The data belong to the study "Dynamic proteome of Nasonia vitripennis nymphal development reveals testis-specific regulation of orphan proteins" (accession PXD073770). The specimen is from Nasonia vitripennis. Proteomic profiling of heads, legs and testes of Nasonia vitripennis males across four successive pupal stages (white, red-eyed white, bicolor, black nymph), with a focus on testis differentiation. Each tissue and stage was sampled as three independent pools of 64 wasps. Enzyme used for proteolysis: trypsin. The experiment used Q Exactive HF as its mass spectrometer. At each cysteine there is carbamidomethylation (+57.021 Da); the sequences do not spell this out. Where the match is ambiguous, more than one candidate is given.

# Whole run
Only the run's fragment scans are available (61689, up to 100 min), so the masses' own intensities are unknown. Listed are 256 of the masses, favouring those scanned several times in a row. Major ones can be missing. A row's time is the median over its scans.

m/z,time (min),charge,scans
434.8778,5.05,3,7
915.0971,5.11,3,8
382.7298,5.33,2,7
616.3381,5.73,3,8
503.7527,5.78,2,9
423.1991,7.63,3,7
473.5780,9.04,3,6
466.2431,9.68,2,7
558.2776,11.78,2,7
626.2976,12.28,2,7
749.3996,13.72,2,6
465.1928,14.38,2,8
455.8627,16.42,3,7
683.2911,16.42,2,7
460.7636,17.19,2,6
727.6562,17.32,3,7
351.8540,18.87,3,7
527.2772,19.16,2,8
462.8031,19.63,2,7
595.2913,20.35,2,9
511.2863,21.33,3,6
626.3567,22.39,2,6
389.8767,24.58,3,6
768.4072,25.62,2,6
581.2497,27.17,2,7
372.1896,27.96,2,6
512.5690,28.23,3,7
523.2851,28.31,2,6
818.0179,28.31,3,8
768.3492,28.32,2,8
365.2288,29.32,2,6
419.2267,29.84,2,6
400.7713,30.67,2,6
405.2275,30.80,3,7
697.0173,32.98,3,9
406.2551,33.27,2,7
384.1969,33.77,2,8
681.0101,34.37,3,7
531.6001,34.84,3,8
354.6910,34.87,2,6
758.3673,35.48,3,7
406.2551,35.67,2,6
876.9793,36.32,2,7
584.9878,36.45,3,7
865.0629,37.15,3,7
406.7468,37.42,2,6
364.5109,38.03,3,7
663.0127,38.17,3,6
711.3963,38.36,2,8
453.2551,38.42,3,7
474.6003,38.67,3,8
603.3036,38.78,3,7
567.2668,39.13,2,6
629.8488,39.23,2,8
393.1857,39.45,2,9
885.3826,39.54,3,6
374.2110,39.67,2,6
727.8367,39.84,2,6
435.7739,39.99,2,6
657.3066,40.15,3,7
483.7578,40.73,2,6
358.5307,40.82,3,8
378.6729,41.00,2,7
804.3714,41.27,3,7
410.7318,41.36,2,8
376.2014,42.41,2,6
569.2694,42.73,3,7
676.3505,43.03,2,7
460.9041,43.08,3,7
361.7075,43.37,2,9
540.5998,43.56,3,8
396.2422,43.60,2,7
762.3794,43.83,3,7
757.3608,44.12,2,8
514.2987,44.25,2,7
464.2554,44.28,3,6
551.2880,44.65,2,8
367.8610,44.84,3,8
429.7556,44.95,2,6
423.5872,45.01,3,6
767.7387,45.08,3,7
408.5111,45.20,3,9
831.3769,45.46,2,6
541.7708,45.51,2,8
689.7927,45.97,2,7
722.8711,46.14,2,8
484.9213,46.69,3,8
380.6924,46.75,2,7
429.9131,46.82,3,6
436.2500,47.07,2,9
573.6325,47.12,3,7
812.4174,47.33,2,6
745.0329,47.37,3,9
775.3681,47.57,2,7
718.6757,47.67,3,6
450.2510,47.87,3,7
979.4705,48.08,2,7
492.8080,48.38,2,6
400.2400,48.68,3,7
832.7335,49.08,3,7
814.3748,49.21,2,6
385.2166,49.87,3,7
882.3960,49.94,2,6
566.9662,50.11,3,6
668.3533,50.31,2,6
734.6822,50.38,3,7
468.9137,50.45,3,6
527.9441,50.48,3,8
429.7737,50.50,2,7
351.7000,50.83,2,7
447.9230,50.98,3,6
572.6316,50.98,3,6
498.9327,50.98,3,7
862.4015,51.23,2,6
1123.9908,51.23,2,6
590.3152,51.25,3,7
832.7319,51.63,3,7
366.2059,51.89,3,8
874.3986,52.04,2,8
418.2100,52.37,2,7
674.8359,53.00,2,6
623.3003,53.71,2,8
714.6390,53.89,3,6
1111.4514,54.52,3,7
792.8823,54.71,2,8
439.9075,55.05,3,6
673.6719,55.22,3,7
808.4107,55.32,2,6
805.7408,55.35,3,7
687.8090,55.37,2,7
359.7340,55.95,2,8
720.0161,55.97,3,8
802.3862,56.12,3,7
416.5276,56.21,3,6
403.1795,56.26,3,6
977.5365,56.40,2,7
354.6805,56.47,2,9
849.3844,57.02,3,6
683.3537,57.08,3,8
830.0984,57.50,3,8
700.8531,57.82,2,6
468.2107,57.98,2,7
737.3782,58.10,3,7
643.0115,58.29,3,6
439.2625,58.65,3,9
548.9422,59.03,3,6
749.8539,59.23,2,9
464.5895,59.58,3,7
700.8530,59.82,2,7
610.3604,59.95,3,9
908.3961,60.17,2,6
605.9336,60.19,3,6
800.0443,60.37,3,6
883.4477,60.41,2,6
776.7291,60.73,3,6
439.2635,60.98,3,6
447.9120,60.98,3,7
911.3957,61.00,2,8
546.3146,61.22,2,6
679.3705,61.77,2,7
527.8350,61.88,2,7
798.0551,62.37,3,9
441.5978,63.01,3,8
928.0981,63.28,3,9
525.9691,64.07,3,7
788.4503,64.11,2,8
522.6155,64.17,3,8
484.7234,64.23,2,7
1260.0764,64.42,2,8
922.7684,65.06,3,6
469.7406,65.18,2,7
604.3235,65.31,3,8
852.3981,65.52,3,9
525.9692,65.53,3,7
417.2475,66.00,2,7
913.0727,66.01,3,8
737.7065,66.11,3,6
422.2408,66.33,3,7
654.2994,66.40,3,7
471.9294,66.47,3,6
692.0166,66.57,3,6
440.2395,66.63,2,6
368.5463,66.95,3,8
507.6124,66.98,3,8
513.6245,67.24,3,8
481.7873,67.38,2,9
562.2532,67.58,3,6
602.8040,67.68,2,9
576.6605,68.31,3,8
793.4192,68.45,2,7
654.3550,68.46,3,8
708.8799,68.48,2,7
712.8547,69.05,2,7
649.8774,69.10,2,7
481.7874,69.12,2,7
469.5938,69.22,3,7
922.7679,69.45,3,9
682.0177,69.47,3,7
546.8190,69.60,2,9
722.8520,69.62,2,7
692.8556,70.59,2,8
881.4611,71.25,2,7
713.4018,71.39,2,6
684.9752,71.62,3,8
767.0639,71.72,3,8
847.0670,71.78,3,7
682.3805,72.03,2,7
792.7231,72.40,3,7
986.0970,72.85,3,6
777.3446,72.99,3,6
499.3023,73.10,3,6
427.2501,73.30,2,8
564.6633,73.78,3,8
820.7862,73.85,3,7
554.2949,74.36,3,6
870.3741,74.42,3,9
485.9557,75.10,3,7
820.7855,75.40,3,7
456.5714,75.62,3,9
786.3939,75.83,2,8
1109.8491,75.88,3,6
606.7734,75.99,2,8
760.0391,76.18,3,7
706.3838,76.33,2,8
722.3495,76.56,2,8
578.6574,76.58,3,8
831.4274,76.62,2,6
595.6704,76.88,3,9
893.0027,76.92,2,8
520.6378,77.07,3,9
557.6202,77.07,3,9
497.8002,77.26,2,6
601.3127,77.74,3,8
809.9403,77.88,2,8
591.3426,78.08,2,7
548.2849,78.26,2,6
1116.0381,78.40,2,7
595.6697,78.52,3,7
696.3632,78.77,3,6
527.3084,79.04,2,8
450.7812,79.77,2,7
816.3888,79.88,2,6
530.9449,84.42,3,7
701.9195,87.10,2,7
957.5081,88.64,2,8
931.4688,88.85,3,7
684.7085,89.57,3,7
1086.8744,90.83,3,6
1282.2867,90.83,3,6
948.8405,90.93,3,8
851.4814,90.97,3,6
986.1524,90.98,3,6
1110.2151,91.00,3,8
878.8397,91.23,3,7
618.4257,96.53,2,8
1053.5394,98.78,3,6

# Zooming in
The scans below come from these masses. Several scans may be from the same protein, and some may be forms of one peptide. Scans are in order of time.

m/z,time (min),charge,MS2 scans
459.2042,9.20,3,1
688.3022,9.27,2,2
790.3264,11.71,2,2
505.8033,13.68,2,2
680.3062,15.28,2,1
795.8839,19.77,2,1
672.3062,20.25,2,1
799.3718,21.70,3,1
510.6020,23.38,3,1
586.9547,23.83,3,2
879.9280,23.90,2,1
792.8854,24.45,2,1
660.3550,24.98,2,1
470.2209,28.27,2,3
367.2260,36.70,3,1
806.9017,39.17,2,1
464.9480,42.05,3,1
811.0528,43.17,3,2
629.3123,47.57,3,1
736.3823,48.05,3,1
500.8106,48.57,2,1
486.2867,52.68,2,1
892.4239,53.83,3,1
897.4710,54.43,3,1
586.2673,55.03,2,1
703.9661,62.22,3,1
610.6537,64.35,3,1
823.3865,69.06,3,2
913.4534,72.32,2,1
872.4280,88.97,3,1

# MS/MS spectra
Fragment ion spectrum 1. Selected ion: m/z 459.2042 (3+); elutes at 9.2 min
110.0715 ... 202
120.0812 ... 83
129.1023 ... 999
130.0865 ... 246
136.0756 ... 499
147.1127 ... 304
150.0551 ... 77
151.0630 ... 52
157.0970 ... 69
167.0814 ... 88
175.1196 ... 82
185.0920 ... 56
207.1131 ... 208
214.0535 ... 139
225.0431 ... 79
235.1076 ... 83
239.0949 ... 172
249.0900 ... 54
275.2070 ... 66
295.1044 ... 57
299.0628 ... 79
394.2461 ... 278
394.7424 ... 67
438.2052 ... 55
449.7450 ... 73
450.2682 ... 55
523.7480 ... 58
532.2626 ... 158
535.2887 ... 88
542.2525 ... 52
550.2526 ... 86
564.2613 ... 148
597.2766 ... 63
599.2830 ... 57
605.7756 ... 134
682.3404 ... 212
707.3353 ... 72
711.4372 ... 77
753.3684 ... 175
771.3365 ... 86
Leading candidate: TM[+15.9949]NNKGDGTFM[+15.9949]K
Confidence: 90%
Other possibilities: none
Fragment annotation:
  120.0812 imm F
  129.1023 y1-18
  130.0865 y1-17
  147.1127 y1
  185.0920 b2-64
  249.0900 b2
  532.2626 y10-64(2+)
  535.2887 y5-64
  564.2613 y10(2+)
  599.2830 y5
  707.3353 y7-64
  771.3365 y7

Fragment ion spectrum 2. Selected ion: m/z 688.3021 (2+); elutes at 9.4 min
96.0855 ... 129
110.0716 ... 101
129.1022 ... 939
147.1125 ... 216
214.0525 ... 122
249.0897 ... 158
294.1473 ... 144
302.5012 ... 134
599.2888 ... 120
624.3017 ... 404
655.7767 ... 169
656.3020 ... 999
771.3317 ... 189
Same neutral mass as scan 1, in a different charge state and at about the same time. Recurring here: scan 1's b2, y1, y5 and y7.
Leading candidate: TM[+15.9949]NNKGDGTFM[+15.9949]K
Confidence: 90%
Other possibilities: none
Fragment annotation:
  129.1022 y1-18
  147.1125 y1
  249.0897 b2
  294.1473 y2
  599.2888 y5
  656.3020 precursor-64(2+)
  771.3317 y7

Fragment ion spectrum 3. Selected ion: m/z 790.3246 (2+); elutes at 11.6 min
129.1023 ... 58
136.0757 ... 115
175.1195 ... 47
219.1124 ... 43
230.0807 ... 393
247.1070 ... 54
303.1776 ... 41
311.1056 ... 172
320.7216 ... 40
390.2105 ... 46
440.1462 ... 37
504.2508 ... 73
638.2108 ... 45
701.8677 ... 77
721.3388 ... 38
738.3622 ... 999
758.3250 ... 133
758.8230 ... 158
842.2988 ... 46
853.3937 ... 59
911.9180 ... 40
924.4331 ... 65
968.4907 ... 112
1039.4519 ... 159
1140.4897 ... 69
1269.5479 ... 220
Leading candidate: YM[+15.9949]ETDADPHNSQR
Confidence: 99%
Other possibilities: none
Fragment annotation:
  136.0757 imm Y
  175.1195 y1
  247.1070 b2-64
  303.1776 y2
  311.1056 b2
  390.2105 y3
  440.1462 b3
  504.2508 y4
  638.2108 b5-18
  721.3388 y6-17
  738.3622 y6
  758.3250 precursor-64(2+)
  758.8230 precursor-64(2+) M+1
  842.2988 b7
  853.3937 y7
  924.4331 y8
  1039.4519 y9
  1140.4897 y10
  1269.5479 y11

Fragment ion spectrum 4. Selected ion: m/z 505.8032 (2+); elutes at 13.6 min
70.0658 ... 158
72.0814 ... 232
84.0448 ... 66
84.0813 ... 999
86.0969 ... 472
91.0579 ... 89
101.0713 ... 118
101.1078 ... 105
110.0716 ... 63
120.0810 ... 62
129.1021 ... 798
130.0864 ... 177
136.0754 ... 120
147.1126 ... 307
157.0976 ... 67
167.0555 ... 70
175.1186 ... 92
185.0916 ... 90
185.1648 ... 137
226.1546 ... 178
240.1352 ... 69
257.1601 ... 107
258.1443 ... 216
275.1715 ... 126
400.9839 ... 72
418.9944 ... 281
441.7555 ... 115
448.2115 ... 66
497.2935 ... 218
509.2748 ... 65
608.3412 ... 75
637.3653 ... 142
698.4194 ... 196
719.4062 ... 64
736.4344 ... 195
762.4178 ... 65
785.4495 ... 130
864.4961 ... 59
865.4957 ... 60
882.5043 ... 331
Leading candidate: KPSPNLVQK
Confidence: 99%
Other possibilities: none
Fragment annotation:
  70.0658 imm P
  72.0814 imm V
  84.0448 imm Q-17
  84.0813 imm K-17
  86.0969 imm L/I
  101.0713 imm Q
  101.1078 a1
  129.1021 y1-18
  130.0864 y1-17
  147.1126 y1
  157.0976 internal PS-28
  185.0916 internal PS
  226.1546 b2
  257.1601 y2-18
  258.1443 y2-17
  275.1715 y2
  441.7555 y8(2+)
  497.2935 precursor-17(2+)
  509.2748 internal PSPNL
  608.3412 internal PSPNLV
  637.3653 b6
  698.4194 y6
  719.4062 b7-17
  736.4344 b7
  785.4495 y7
  864.4961 b8
  865.4957 b8 M+1
  882.5043 y8

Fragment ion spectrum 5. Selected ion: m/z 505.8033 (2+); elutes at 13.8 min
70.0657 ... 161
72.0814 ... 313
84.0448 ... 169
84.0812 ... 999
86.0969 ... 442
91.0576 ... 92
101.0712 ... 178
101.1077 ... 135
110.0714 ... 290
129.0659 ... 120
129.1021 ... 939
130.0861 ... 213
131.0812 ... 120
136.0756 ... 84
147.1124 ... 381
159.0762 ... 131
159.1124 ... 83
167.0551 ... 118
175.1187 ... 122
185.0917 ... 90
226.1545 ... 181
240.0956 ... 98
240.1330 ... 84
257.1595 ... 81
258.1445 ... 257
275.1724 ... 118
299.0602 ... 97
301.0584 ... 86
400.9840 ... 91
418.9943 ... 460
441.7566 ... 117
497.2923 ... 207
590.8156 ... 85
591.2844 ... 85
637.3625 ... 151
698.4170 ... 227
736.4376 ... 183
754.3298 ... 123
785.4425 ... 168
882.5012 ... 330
The same precursor as scan 4 and at about the same time. Recurring here: that scan's b6, b7, y1, y2, y6, y7, y8 and y8(2+).
Leading candidate: KPSPNLVQK
Confidence: 99%
Other possibilities: none
Fragment annotation:
  70.0657 imm P
  72.0814 imm V
  84.0448 imm Q-17
  84.0812 imm K-17
  86.0969 imm L/I
  101.0712 imm Q
  101.1077 a1
  129.1021 y1-18
  130.0861 y1-17
  147.1124 y1
  185.0917 internal PS
  226.1545 b2
  257.1595 y2-18
  258.1445 y2-17
  275.1724 y2
  441.7566 y8(2+)
  497.2923 precursor-17(2+)
  637.3625 b6
  698.4170 y6
  736.4376 b7
  785.4425 y7
  882.5012 y8

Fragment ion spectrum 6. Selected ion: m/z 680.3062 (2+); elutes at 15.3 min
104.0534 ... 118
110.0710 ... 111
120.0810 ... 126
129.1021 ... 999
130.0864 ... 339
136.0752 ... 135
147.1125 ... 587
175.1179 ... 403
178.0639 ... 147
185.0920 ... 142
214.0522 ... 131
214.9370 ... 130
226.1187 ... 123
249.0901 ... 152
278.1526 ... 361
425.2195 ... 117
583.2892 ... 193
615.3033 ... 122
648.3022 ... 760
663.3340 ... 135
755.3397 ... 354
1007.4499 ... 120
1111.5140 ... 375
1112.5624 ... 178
Relative to scan 2, the neutral mass is about 15.99 Da lighter. Recurring here: that scan's b2 and y1. Shifted by that mass: scan 2's y2 to 278.1526, y5 to 583.2892, y7 to 755.3397.
Leading candidate: TM[+15.9949]NNKGDGTFMK
Confidence: 99%
Other possibilities: none
Fragment annotation:
  104.0534 imm M
  120.0810 imm F
  129.1021 y1-18
  130.0864 y1-17
  147.1125 y1
  185.0920 b2-64
  249.0901 b2
  278.1526 y2
  425.2195 y3
  583.2892 y5
  648.3022 precursor-64(2+)
  755.3397 y7
  1111.5140 y10

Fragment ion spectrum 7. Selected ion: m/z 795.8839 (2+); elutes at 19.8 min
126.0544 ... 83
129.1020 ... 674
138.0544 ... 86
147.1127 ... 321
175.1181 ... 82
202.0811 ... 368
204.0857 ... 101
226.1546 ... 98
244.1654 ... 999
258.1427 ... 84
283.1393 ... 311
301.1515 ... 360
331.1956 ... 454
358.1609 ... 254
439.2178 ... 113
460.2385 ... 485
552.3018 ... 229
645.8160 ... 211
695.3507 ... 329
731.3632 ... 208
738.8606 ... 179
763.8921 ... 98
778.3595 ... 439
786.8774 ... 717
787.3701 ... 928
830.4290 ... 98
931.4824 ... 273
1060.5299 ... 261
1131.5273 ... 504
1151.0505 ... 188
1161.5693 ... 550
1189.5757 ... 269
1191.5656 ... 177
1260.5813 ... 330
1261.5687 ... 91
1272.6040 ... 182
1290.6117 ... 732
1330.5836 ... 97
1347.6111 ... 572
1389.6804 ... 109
Leading candidate: NSVETETVRDESPK
Confidence: 99%
Other possibilities: none
Fragment annotation:
  129.1020 y1-18
  147.1127 y1
  202.0811 b2
  226.1546 y2-18
  244.1654 y2
  283.1393 b3-18
  301.1515 b3
  331.1956 y3
  460.2385 y4
  645.8160 y11(2+)
  695.3507 y12(2+)
  731.3632 y6
  738.8606 y13(2+)
  786.8774 precursor-18(2+)
  787.3701 precursor-17(2+)
  830.4290 y7
  931.4824 y8
  1060.5299 y9
  1131.5273 b10
  1161.5693 y10
  1260.5813 b11
  1272.6040 y11-18
  1290.6117 y11
  1330.5836 b12-17
  1347.6111 b12
  1389.6804 y12

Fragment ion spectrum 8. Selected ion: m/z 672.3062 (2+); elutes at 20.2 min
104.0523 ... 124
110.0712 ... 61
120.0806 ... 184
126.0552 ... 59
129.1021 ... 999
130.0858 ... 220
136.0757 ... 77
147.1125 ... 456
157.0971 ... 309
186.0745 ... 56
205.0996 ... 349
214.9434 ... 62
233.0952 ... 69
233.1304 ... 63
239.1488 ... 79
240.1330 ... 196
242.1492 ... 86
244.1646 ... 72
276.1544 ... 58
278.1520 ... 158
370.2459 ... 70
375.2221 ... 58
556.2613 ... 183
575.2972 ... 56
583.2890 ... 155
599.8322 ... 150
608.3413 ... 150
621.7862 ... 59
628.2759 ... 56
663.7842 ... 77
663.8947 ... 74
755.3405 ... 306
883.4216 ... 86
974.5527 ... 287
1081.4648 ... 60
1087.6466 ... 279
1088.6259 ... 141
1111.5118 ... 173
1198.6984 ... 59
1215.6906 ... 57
Compared with scan 6, this peptide measures about 16.00 Da lighter. The peaks in common include that scan's y1, y2, y5, y7 and y10. Shifted by that mass: scan 6's b2 to 233.0952.
Leading candidate: TMNNKGDGTFMK
Confidence: 99%
Other possibilities: none
Fragment annotation:
  104.0523 imm M
  120.0806 imm F
  129.1021 y1-18
  130.0858 y1-17
  147.1125 y1
  205.0996 a2
  233.0952 b2
  278.1520 y2
  556.2613 y10(2+)
  583.2890 y5
  621.7862 y11(2+)
  628.2759 b6-18
  663.7842 precursor-17(2+)
  755.3405 y7
  883.4216 y8
  1111.5118 y10
Likely co-fragmented peptide: KQISALKAEVEK/2 at m/z 672.40, with y2 276.1544, b3 370.2459, y3 375.2221, y9 974.5527, y11 1215.6906

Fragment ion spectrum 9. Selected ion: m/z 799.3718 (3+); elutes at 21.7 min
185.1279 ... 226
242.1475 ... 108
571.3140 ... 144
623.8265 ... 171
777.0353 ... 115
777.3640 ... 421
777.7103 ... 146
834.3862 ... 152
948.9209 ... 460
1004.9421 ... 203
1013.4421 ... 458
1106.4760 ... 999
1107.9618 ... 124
Leading candidate: none found

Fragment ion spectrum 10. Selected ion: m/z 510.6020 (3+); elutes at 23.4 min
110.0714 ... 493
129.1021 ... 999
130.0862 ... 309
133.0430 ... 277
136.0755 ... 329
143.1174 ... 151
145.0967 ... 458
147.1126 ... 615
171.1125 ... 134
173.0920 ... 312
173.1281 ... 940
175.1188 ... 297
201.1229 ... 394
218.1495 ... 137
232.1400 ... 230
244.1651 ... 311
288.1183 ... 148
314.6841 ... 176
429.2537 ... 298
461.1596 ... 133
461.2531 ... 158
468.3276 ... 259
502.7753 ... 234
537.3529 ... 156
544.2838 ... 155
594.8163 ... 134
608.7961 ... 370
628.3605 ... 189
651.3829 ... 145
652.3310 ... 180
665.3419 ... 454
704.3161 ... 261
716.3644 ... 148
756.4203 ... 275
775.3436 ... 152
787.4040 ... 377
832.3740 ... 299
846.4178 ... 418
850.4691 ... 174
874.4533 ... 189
Leading candidate: TVIGDEKAQENAVR
Confidence: 90%
Other possibilities: none
Fragment annotation:
  173.1281 a2
  175.1188 y1
  201.1229 b2
  608.7961 y11(2+)
  665.3419 y12(2+)
  716.3644 y6
  787.4040 y7

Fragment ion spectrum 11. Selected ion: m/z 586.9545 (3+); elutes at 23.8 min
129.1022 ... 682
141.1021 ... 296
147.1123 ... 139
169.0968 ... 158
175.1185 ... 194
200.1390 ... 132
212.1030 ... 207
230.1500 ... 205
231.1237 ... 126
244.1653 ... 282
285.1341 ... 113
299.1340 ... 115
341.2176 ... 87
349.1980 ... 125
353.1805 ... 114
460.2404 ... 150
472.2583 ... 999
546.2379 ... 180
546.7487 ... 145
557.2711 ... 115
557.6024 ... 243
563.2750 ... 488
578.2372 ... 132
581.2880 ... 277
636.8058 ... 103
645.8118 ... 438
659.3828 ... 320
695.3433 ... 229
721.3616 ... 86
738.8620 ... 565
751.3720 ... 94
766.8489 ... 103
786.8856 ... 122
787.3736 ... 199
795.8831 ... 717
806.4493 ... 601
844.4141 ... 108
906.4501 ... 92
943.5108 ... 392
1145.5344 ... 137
Compared with scan 7, the neutral mass is about 168.09 Da heavier. The peaks in common include scan 7's y1, y2, y4, y11(2+), y12(2+) and y13(2+).
Leading candidate: APNSVETETVRDESPK
Confidence: 99%
Other possibilities: none
Fragment annotation:
  129.1022 y1-18
  141.1021 a2
  147.1123 y1
  169.0968 b2
  244.1653 y2
  299.1340 internal PNS
  460.2404 y4
  563.2750 y15(3+)
  581.2880 y10(2+)
  636.8058 y11-18(2+)
  645.8118 y11(2+)
  695.3433 y12(2+)
  738.8620 y13(2+)
  786.8856 y14-18(2+)
  787.3736 y14-17(2+)
  795.8831 y14(2+)
  844.4141 y15(2+)

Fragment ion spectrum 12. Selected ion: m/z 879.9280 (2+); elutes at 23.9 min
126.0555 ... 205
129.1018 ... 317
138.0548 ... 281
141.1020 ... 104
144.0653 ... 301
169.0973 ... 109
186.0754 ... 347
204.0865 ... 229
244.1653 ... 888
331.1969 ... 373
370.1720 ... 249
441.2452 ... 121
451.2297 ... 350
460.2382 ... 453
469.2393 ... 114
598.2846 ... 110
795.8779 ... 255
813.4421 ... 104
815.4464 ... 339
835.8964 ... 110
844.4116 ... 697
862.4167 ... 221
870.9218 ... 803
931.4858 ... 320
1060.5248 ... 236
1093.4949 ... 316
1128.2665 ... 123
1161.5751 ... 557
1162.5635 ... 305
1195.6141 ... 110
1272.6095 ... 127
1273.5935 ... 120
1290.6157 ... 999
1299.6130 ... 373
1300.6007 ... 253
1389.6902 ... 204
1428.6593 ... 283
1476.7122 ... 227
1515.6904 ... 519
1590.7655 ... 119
The same neutral mass as scan 11, at another charge and at about the same time. The peaks in common include that scan's b2, y2, y4, y14(2+) and y15(2+).
Leading candidate: APNSVETETVRDESPK
Confidence: 99%
Other possibilities: none
Fragment annotation:
  129.1018 y1-18
  141.1020 a2
  169.0973 b2
  244.1653 y2
  331.1969 y3
  370.1720 b4
  441.2452 a5
  451.2297 b5-18
  460.2382 y4
  469.2393 b5
  598.2846 b6
  795.8779 y14(2+)
  835.8964 y15-17(2+)
  844.4116 y15(2+)
  870.9218 precursor-18(2+)
  931.4858 y8
  1060.5248 y9
  1161.5751 y10
  1272.6095 y11-18
  1273.5935 y11-17
  1290.6157 y11
  1299.6130 b12
  1389.6902 y12
  1428.6593 b13
  1476.7122 y13
  1515.6904 b14
  1590.7655 y14

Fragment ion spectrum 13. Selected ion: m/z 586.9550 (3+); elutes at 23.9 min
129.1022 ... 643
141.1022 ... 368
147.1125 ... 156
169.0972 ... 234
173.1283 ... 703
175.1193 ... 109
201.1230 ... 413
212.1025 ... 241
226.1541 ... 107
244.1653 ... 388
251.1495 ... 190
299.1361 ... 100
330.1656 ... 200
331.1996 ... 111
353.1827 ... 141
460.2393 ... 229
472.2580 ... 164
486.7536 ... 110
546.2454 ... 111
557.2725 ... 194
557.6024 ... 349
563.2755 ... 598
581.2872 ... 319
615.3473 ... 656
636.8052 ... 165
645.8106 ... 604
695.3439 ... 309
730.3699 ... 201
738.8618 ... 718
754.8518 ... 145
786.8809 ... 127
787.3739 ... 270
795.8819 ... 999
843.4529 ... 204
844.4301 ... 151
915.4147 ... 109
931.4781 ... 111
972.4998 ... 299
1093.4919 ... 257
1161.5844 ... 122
The same precursor as scan 11 and at about the same time. The peaks in common include that scan's y2, y4, y10(2+), y11(2+), y12(2+), y13(2+), y14(2+) and y15(3+).
Leading candidate: APNSVETETVRDESPK
Confidence: 99%
Other possibilities: none
Fragment annotation:
  129.1022 y1-18
  141.1022 a2
  147.1125 y1
  169.0972 b2
  212.1025 internal PN
  226.1541 y2-18
  244.1653 y2
  299.1361 internal PNS
  331.1996 y3
  460.2393 y4
  563.2755 y15(3+)
  581.2872 y10(2+)
  636.8052 y11-18(2+)
  645.8106 y11(2+)
  695.3439 y12(2+)
  738.8618 y13(2+)
  786.8809 y14-18(2+)
  787.3739 y14-17(2+)
  795.8819 y14(2+)
  931.4781 y8
Likely co-fragmented peptide: SLELDPKNEK/2 at m/z 586.81, with b2 201.1230, b3 330.1656, y5 615.3473, y6 730.3699, y7 843.4529, y8 972.4998

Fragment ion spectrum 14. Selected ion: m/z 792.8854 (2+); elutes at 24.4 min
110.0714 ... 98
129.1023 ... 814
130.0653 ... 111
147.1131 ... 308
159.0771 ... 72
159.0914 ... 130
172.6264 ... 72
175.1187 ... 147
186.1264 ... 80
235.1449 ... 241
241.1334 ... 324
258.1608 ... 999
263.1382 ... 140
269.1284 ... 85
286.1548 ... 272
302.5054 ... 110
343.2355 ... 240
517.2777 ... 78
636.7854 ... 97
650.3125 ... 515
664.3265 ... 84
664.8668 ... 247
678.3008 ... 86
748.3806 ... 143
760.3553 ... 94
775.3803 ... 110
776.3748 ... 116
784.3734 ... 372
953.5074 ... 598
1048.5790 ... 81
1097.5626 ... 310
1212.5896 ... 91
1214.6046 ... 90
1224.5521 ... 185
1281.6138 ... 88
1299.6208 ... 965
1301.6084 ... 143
Leading candidate: WVSDGSPTHSSTPVK
Confidence: 90%
Other possibilities: none
Fragment annotation:
  110.0714 imm H
  129.1023 y1-18
  147.1131 y1
  159.0914 imm W
  258.1608 a2
  286.1548 b2
  343.2355 y3
  650.3125 y13(2+)
  784.3734 precursor-17(2+)
  953.5074 y9
  1097.5626 y11
  1212.5896 y12
  1281.6138 y13-18
  1299.6208 y13

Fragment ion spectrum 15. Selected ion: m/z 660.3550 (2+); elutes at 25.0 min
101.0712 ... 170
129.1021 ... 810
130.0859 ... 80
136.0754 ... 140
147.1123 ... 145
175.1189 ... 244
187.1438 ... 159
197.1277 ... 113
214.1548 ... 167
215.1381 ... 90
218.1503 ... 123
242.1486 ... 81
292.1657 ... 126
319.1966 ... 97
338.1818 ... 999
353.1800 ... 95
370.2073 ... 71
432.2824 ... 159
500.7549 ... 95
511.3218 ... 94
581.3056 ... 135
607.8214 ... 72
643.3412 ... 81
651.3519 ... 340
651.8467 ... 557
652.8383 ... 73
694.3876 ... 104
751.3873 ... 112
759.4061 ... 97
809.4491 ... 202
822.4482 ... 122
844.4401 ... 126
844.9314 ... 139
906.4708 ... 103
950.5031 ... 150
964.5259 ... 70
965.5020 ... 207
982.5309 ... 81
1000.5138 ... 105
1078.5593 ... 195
Leading candidate: QLQQQIKDYR
Confidence: 99%
Other possibilities: none
Fragment annotation:
  101.0712 a1
  136.0754 imm Y
  175.1189 y1
  214.1548 a2
  242.1486 b2
  338.1818 y2
  353.1800 b3-17
  370.2073 b3
  581.3056 y4
  651.3519 precursor-18(2+)
  651.8467 precursor-17(2+)
  694.3876 y5
  822.4482 y6
  950.5031 y7
  964.5259 b8-18
  965.5020 b8-17
  982.5309 b8
  1078.5593 y8

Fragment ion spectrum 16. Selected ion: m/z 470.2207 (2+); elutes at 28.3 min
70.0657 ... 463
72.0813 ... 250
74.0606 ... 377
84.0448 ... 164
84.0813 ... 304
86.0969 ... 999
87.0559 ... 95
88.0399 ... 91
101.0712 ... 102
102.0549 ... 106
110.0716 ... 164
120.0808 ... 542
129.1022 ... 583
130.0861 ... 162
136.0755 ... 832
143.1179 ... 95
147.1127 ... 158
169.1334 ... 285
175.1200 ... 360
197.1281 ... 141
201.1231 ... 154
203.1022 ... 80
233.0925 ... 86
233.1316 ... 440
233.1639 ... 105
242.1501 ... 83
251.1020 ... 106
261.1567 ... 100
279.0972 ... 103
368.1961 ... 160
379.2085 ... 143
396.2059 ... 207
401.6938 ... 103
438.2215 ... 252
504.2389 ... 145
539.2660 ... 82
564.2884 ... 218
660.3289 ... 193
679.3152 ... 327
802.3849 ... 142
Leading candidate: M[+15.9949]LDNAGFR
Confidence: 99%
Other possibilities: none
Fragment annotation:
  86.0969 imm L/I
  87.0559 imm N
  88.0399 imm D
  120.0808 imm F
  175.1200 y1
  197.1281 b2-64
  233.1316 a2
  379.2085 y3
  438.2215 precursor-64(2+)
  564.2884 y5
  679.3152 y6

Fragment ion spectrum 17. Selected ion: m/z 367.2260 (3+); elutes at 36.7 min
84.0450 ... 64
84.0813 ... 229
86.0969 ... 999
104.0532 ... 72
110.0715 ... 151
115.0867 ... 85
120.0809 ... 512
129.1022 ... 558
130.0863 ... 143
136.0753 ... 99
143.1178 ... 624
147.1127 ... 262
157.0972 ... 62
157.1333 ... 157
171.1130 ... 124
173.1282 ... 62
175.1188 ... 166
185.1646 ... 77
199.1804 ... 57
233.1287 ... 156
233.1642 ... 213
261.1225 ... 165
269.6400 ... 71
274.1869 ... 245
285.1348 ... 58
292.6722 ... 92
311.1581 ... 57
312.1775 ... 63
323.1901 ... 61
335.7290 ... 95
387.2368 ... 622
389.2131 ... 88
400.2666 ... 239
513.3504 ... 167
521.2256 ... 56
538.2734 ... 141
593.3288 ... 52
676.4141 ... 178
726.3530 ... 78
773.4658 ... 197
Leading candidate: AVGVPYIPRK
Confidence: 99%
Other possibilities: none
Fragment annotation:
  84.0813 imm K-17
  86.0969 imm L/I
  129.1022 y1-18
  130.0863 y1-17
  136.0753 imm Y
  143.1178 a2
  147.1127 y1
  157.0972 internal VG
  171.1130 b2
  233.1287 internal PY-28
  261.1225 internal PY
  387.2368 y6(2+)
  400.2666 y3
  513.3504 y4
  676.4141 y5
  773.4658 y6

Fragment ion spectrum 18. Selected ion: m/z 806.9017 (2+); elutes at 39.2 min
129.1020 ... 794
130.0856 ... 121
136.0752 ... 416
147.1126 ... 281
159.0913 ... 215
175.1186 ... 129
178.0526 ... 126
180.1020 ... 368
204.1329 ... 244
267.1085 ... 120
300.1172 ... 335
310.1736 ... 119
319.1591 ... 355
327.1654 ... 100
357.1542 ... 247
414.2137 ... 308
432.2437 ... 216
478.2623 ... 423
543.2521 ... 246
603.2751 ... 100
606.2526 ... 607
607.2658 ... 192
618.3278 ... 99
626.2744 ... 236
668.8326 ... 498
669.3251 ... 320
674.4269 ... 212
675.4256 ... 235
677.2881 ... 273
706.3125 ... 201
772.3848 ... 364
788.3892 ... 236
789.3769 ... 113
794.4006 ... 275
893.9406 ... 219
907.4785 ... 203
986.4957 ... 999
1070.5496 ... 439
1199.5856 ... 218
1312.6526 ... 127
Leading candidate: YLHEYITSQPAYK
Confidence: 99%
Other possibilities: none
Fragment annotation:
  129.1020 y1-18
  130.0856 y1-17
  136.0752 imm Y
  147.1126 y1
  310.1736 y2
  414.2137 b3
  478.2623 y4
  543.2521 b4
  668.8326 y11(2+)
  706.3125 b5
  794.4006 y7
  907.4785 y8
  1070.5496 y9
  1199.5856 y10

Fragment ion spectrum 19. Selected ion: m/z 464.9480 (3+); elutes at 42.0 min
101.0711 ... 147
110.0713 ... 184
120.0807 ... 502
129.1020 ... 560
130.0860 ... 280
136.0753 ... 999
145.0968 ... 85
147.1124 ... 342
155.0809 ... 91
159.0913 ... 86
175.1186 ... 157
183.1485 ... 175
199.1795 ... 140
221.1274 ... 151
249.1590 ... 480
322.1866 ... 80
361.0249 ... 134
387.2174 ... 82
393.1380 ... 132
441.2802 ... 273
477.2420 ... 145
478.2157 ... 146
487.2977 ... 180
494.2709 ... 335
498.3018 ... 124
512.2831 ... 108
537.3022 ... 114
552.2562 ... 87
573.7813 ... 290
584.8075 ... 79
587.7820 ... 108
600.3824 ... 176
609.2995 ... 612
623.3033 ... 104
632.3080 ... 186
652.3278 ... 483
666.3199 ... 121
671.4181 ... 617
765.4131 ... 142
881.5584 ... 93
Leading candidate: QAVVNPIALSKPR
Confidence: 99%
Other possibilities: none
Fragment annotation:
  101.0711 a1
  175.1186 y1
  441.2802 y8(2+)
  487.2977 y4
  494.2709 b5-18
  498.3018 y9(2+)
  512.2831 b5
  600.3824 y5
  671.4181 y6
  881.5584 y8

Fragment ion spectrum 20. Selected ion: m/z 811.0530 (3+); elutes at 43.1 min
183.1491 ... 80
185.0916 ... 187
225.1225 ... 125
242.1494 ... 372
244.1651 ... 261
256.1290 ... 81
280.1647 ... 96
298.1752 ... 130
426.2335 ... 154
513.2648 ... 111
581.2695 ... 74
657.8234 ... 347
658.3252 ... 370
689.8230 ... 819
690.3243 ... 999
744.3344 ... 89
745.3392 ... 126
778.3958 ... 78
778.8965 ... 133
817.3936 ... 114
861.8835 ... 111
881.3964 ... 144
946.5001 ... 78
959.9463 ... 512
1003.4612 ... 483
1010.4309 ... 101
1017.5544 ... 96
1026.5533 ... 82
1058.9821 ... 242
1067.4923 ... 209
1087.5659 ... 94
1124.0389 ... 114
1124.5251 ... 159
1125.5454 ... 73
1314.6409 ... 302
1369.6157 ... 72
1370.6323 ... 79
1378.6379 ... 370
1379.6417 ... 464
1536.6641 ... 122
Leading candidate: SPIQSPVSVTSETEEESRDEPK
Confidence: 90%
Other possibilities: none
Fragment annotation:
  185.0916 b2
  244.1651 y2
  280.1647 b3-18
  298.1752 b3
  426.2335 b4
  513.2648 b5
  861.8835 y15(2+)
  959.9463 y17(2+)
  1003.4612 y18(2+)
  1058.9821 y19-17(2+)
  1067.4923 y19(2+)
  1124.0389 y20(2+)
  1536.6641 y13
Likely co-fragmented peptide: LQPSALEHYATSM[+15.9949]R/2 at m/z 810.40, with b2 242.1494, y5 581.2695, y6 744.3344, y7 881.3964, y8 1010.4309, y12 1378.6379

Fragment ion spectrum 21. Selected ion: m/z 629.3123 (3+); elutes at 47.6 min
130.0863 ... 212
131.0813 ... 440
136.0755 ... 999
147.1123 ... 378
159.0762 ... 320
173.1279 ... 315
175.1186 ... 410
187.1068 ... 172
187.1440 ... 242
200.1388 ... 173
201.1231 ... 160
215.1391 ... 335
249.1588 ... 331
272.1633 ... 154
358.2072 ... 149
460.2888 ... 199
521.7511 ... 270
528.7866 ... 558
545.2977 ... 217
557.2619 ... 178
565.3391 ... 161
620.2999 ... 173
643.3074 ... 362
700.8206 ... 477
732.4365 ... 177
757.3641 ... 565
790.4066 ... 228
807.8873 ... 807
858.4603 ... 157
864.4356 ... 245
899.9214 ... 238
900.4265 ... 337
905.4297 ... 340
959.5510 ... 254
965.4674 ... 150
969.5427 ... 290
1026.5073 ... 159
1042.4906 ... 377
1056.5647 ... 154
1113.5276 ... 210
Leading candidate: SALTLDATAHDTNDLTAR
Confidence: 99%
Other possibilities: none
Fragment annotation:
  131.0813 a2
  159.0762 b2
  175.1186 y1
  187.1440 internal LT-28
  215.1391 internal LT
  272.1633 b3
  460.2888 y4
  521.7511 y9(2+)
  557.2619 y10(2+)
  643.3074 y12(2+)
  700.8206 y13(2+)
  757.3641 y14(2+)
  790.4066 y7
  807.8873 y15(2+)
  864.4356 y16(2+)
  905.4297 y8
  1042.4906 y9
  1113.5276 y10

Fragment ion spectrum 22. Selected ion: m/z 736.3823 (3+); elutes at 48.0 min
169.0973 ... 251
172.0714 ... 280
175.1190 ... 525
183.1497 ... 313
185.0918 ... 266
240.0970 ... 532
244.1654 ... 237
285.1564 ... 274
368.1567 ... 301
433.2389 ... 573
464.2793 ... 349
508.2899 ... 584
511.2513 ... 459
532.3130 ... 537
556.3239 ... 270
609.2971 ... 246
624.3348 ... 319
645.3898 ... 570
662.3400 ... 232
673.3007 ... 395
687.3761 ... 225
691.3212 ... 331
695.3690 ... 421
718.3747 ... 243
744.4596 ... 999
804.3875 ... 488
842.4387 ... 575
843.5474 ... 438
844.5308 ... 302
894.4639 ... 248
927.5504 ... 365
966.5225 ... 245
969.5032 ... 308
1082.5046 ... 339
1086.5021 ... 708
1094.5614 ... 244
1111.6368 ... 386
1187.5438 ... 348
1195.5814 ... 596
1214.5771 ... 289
Leading candidate: KM[+15.9949]QDATISGTGEQVVLVGAASK via the M+1 peak
Confidence: 75%
Other possibilities: KM[+15.9949]QDATISGTGEQ[+0.9840]VVLVGAASK, probability 10%
Deamidation and a 13C precursor both add about 1 Da.
Fragment annotation, assuming the first:
  433.2389 y5
  532.3130 y6
  645.3898 y7
  673.3007 b6-18
  744.4596 y8
  804.3875 b7

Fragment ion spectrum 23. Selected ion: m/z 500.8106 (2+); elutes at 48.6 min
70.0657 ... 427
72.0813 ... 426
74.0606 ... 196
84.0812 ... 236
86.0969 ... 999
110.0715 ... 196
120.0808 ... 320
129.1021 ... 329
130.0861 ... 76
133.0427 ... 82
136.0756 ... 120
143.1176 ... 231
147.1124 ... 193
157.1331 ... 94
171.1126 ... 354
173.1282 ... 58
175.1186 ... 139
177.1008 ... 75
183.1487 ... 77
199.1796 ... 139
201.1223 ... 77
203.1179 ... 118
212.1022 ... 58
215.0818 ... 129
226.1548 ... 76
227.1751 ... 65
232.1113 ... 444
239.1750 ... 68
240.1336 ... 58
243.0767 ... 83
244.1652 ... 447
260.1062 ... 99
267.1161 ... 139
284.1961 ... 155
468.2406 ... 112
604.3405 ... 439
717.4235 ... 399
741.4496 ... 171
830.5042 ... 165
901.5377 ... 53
Leading candidate: VAILSQTIR
Confidence: 99%
Other possibilities: none
Fragment annotation:
  72.0813 imm V
  74.0606 imm T
  86.0969 imm L/I
  143.1176 a2
  171.1126 b2
  173.1282 internal LS-28
  175.1186 y1
  199.1796 internal IL-28
  201.1223 internal LS
  227.1751 internal IL
  284.1961 b3
  604.3405 y5
  717.4235 y6
  830.5042 y7
  901.5377 y8

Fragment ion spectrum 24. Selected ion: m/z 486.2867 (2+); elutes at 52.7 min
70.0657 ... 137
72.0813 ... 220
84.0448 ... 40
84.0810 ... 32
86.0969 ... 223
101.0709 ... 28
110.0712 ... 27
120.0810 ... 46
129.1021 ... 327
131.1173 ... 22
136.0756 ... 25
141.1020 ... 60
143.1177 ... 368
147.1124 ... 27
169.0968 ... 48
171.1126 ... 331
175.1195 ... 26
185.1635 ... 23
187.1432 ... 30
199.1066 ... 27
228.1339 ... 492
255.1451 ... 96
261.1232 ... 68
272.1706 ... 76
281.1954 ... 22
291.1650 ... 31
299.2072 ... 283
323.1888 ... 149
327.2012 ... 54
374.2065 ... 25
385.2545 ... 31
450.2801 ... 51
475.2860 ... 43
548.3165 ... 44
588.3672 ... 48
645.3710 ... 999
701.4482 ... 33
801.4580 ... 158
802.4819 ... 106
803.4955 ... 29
Relative to scan 17, the neutral mass is about 128.10 Da lighter. Shared peaks include that scan's b2. Shifted by that mass, divided by the ion's charge: scan 17's y3 to 272.1706 (y2 here), y4 to 385.2545 (y3 here), y5 to 548.3165 (y4 here), y6 to 645.3710 (y5 here), y6(2+) to 323.1888 (y5(2+) here).
Leading candidate: AVGVPYIPR
Confidence: 99%
Other possibilities: none
Fragment annotation:
  70.0657 imm P
  72.0813 imm V
  86.0969 imm L/I
  136.0756 imm Y
  143.1177 a2
  171.1126 b2
  175.1195 y1
  228.1339 b3
  255.1451 y2-17
  261.1232 internal PY
  272.1706 y2
  299.2072 a4
  323.1888 y5(2+)
  327.2012 b4
  374.2065 internal PYI
  385.2545 y3
  548.3165 y4
  645.3710 y5
  801.4580 y7

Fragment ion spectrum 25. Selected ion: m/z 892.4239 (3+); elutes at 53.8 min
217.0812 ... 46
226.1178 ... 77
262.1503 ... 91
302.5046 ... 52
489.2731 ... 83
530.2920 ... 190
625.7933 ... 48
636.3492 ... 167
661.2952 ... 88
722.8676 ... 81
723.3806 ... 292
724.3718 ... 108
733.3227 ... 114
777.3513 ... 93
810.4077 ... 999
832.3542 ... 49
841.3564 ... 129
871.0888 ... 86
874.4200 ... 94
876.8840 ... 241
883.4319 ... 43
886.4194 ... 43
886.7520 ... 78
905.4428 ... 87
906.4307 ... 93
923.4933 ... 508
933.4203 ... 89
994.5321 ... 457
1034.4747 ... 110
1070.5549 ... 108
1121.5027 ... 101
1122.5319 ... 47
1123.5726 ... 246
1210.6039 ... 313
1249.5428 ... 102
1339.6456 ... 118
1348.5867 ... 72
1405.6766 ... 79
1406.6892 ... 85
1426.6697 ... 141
Leading candidate: KTKGDPYDESQSESEALSSFNISR
Confidence: 99%
Other possibilities: none
Fragment annotation:
  217.0812 internal ES
  262.1503 y2
  489.2731 y4
  530.2920 b5
  636.3492 y5
  723.3806 y6
  733.3227 b13(2+)
  810.4077 y7
  832.3542 b15-18(2+)
  841.3564 b15(2+)
  876.8840 b16(2+)
  886.4194 precursor-18(3+)
  886.7520 precursor-18(3+) M+1
  905.4428 b8
  923.4933 y8
  933.4203 b17(2+)
  994.5321 y9
  1034.4747 b9
  1121.5027 b10
  1123.5726 y10
  1210.6039 y11
  1339.6456 y12
  1426.6697 y13

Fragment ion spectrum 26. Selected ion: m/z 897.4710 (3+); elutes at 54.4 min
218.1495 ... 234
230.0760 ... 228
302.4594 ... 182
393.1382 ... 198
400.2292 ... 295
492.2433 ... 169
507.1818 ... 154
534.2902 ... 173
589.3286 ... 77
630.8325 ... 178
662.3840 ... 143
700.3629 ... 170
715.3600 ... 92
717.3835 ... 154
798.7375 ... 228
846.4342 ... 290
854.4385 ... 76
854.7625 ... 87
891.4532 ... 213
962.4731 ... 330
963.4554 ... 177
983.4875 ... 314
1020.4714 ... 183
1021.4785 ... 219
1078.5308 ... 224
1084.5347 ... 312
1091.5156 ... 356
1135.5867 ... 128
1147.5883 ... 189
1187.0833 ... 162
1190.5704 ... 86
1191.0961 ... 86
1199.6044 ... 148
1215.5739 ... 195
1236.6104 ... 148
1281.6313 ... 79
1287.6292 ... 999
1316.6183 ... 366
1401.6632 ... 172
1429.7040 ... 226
Leading candidate: KYELKEDQIILTMTHEQSGQVAK via the M+1 peak
Confidence: 99%
Other possibilities: none
Fragment annotation:
  218.1495 y2
  492.2433 y9(2+)
  534.2902 b4
  589.3286 y6
  662.3840 b5
  700.3629 y7-17
  715.3600 y13(2+)
  717.3835 y7
  846.4342 y8
  891.4532 precursor-17(3+)
  983.4875 y9
  1084.5347 y10
  1147.5883 b9
  1187.0833 b20(2+)
  1191.0961 y21-17(2+)
  1199.6044 y21(2+)
  1215.5739 y11
  1236.6104 b21(2+)
  1316.6183 y12
  1429.7040 y13

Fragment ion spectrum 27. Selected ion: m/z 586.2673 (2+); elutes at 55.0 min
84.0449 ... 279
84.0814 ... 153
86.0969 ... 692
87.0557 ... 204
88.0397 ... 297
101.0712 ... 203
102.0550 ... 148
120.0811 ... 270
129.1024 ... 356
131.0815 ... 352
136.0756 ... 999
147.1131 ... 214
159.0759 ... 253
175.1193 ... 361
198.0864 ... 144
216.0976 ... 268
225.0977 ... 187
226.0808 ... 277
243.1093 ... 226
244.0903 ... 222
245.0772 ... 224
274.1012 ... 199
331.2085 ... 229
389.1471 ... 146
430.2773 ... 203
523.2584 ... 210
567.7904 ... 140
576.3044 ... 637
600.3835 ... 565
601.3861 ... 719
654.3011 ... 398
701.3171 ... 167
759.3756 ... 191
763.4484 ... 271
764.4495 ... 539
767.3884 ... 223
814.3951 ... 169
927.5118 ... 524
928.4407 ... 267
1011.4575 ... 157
Leading candidate: NENLDEYFK
Confidence: 99%
Other possibilities: none
Fragment annotation:
  84.0449 imm E-18
  84.0814 imm K-17
  86.0969 imm L/I
  87.0557 a1
  88.0397 imm D
  102.0550 imm E
  120.0811 imm F
  129.1024 y1-18
  136.0756 imm Y
  147.1131 y1
  216.0976 a2
  226.0808 b2-18
  244.0903 b2
  701.3171 y5
  814.3951 y6
  928.4407 y7
Likely co-fragmented peptide: QNYYGLVGVR/2 at m/z 584.81, with y1 175.1193, b2 243.1093, y3 331.2085, y4 430.2773, y6 600.3835, y7 763.4484

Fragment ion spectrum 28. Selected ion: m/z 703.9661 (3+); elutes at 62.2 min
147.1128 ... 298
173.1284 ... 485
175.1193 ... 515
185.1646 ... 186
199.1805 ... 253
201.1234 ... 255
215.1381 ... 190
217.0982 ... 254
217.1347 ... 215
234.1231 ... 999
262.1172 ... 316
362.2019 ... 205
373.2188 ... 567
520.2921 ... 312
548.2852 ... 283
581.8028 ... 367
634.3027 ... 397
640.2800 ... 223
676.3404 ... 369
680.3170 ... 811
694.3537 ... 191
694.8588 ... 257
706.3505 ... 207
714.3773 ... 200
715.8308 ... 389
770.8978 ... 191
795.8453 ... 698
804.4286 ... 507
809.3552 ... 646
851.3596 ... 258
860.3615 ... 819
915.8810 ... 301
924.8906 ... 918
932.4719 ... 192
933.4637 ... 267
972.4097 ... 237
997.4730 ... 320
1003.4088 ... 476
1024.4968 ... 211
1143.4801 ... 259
Leading candidate: NFEECYYEALDDETRR
Confidence: 90%
Other possibilities: none
Fragment annotation:
  175.1193 y1
  234.1231 a2
  262.1172 b2
  634.3027 y10(2+)
  676.3404 y5
  715.8308 y11(2+)
  795.8453 y12(2+)
  851.3596 y13-18(2+)
  860.3615 y13(2+)
  915.8810 y14-18(2+)
  924.8906 y14(2+)
Likely co-fragmented peptide: KLFSNDVYGNYECFPTR/3 at m/z 703.99, with y3 373.2188, y4 520.2921, y5 680.3170, b7 804.4286

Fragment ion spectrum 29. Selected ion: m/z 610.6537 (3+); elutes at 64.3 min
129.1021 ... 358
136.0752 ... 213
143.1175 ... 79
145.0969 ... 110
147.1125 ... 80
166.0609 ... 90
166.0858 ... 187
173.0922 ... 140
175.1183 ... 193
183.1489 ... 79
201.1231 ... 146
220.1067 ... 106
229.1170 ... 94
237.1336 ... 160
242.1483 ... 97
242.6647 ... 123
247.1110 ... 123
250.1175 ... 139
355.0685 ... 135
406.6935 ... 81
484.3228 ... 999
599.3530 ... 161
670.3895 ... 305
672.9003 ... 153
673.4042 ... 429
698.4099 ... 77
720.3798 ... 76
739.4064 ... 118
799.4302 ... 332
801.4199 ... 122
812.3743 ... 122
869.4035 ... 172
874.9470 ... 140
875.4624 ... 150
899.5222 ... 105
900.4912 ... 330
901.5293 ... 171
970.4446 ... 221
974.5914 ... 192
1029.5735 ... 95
Leading candidate: LKEVDLSDMEADPVIR
Confidence: 90%
Other possibilities: none
Fragment annotation:
  175.1183 y1
  242.6647 y4(2+)
  484.3228 y4
  599.3530 y5
  670.3895 y6
  698.4099 b6
  799.4302 y7

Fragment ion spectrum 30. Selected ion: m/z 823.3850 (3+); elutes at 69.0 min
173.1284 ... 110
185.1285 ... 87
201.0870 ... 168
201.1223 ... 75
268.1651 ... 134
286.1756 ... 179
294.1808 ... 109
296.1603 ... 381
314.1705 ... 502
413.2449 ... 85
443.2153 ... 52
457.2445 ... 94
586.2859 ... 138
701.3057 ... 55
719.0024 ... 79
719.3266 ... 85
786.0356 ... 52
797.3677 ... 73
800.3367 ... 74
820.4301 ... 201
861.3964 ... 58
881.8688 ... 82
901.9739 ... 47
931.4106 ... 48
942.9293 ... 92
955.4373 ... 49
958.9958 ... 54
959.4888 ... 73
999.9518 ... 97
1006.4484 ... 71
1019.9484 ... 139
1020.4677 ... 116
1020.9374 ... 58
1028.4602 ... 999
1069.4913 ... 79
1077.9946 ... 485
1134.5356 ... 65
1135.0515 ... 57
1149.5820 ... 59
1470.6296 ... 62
Leading candidate: [+42.0106]-ASLVGNYQHERNENLDEYFK
Confidence: 99%
Other possibilities: none
Fragment annotation:
  173.1284 internal SL-28
  201.0870 b2
  201.1223 internal SL
  286.1756 a3
  294.1808 y2
  296.1603 b3-18
  314.1705 b3
  457.2445 y3
  586.2859 y4
  719.0024 y17(3+)
  797.3677 y12(2+)
  861.3964 y13(2+)
  942.9293 y14(2+)
  999.9518 y15(2+)
  1006.4484 b17(2+)
  1019.9484 y16-17(2+)
  1028.4602 y16(2+)
  1077.9946 y17(2+)
  1134.5356 y18(2+)

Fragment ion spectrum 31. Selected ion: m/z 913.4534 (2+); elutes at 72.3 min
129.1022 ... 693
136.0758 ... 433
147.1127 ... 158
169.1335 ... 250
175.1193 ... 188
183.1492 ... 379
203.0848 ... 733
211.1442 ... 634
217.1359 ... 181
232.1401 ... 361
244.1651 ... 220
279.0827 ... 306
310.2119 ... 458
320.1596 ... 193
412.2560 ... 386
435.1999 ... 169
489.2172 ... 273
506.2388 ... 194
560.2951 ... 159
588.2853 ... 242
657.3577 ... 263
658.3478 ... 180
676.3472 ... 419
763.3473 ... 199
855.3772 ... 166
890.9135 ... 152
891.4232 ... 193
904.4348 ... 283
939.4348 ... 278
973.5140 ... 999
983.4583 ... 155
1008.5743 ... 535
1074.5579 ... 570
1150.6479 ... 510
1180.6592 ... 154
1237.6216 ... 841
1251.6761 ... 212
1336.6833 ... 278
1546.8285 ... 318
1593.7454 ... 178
Leading candidate: no reliable match

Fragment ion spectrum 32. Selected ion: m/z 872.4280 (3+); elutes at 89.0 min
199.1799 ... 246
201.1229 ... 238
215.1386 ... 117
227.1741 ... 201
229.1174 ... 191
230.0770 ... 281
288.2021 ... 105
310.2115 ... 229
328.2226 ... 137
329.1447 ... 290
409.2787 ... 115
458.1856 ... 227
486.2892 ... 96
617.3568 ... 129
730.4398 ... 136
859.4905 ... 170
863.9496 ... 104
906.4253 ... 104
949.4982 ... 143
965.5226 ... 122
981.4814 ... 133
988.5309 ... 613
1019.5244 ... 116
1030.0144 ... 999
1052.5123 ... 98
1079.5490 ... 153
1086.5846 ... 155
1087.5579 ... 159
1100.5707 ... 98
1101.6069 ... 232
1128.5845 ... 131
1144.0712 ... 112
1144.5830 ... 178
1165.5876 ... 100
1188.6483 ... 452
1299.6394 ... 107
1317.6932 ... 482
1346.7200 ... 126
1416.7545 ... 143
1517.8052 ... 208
Leading candidate: none found

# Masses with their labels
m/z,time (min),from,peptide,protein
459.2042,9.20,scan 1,TM[+15.9949]NNKGDGTFM[+15.9949]K,Fatty acid desaturase domain-containing protein (A0A7M7T994)
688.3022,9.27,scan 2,TM[+15.9949]NNKGDGTFM[+15.9949]K,Fatty acid desaturase domain-containing protein (A0A7M7T994)
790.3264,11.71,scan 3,YM[+15.9949]ETDADPHNSQR,Fatty acid desaturase domain-containing protein (A0A7M7T994)
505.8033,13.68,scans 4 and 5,KPSPNLVQK,Fatty acid desaturase domain-containing protein (A0A7M7T994)
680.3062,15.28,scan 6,TM[+15.9949]NNKGDGTFMK,Fatty acid desaturase domain-containing protein (A0A7M7T994)
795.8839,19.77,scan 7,NSVETETVRDESPK,Fatty acid desaturase domain-containing protein (A0A7M7T994)
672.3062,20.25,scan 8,TMNNKGDGTFMK,Fatty acid desaturase domain-containing protein (A0A7M7T994)
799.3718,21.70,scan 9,unassigned,-
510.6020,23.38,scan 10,TVIGDEKAQENAVR,Transketolase-like pyrimidine-binding domain-containing protein (A0A7M7HBB3)
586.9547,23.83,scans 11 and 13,APNSVETETVRDESPK,Fatty acid desaturase domain-containing protein (A0A7M7T994)
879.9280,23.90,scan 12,APNSVETETVRDESPK,Fatty acid desaturase domain-containing protein (A0A7M7T994)
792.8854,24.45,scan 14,WVSDGSPTHSSTPVK,Class II aldolase/adducin N-terminal domain-containing protein (A0A7M7QTU0)
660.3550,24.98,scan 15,QLQQQIKDYR,Class II aldolase/adducin N-terminal domain-containing protein (A0A7M7QTU0)
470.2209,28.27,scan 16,M[+15.9949]LDNAGFR,Class II aldolase/adducin N-terminal domain-containing protein (A0A7M7QTU0)
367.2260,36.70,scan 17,AVGVPYIPRK,Lipocalin/cytosolic fatty-acid binding domain-containing protein (A0A7M7QQ99)
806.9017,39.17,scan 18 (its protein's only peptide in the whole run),YLHEYITSQPAYK,protein-serine/threonine phosphatase (A0A7M7QT05) (rests on one peptide)
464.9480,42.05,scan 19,QAVVNPIALSKPR,Transketolase-like pyrimidine-binding domain-containing protein (A0A7M7HBB3)
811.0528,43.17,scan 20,SPIQSPVSVTSETEEESRDEPK,Class II aldolase/adducin N-terminal domain-containing protein (A0A7M7QTU0)
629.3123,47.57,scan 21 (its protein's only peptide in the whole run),SALTLDATAHDTNDLTAR,Eyes absent homolog (A0A7M7H7G3) (rests on one peptide)
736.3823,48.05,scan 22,KM[+15.9949]QDATISGTGEQVVLVGAASK via the M+1 peak (uncertain),Class II aldolase/adducin N-terminal domain-containing protein (A0A7M7QTU0)
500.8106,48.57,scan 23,VAILSQTIR,Fatty acid desaturase domain-containing protein (A0A7M7T994)
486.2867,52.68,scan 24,AVGVPYIPR,Lipocalin/cytosolic fatty-acid binding domain-containing protein (A0A7M7QQ99)
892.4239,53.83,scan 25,KTKGDPYDESQSESEALSSFNISR,Class II aldolase/adducin N-terminal domain-containing protein (A0A7M7QTU0)
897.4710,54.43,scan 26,KYELKEDQIILTMTHEQSGQVAK via the M+1 peak,Lipocalin/cytosolic fatty-acid binding domain-containing protein (A0A7M7QQ99)
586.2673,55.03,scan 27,NENLDEYFK,Lipocalin/cytosolic fatty-acid binding domain-containing protein (A0A7M7QQ99)
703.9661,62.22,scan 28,NFEECYYEALDDETRR,Transketolase-like pyrimidine-binding domain-containing protein (A0A7M7HBB3)
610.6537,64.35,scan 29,LKEVDLSDMEADPVIR,Fatty acid desaturase domain-containing protein (A0A7M7T994)
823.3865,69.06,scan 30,[+42.0106]-ASLVGNYQHERNENLDEYFK,Lipocalin/cytosolic fatty-acid binding domain-containing protein (A0A7M7QQ99)
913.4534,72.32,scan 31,unassigned,-
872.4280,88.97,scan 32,unassigned,-

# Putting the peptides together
- Scans 1, 2, 3, 4, 5, 6, 7, 8, 11, 12, 13, 23 and 29: 7 peptides of Fatty acid desaturase domain-containing protein (100114730, A0A7M7T994). These scans cover residues 15-30, 143-155, 177-192, 223-231 and 317-337 of its 341 residues.
- Scans 10, 19 and 28: 3 peptides of Transketolase-like pyrimidine-binding domain-containing protein (A0A7M7HBB3). These scans cover residues 84-96, 163-178 and 804-817 of its 933 residues.
- Scans 14, 15, 16, 20, 22 and 25: 6 peptides of Class II aldolase/adducin N-terminal domain-containing protein (A0A7M7QTU0). These scans cover residues 413-420, 503-517, 536-545, 569-590, 631-654 and 664-685 of its 828 residues.
- Scans 17, 24, 26, 27 and 30: 5 peptides of Lipocalin/cytosolic fatty-acid binding domain-containing protein (103316662, A0A7M7QQ99). These scans cover residues 2-31 and 109-131 of its 138 residues.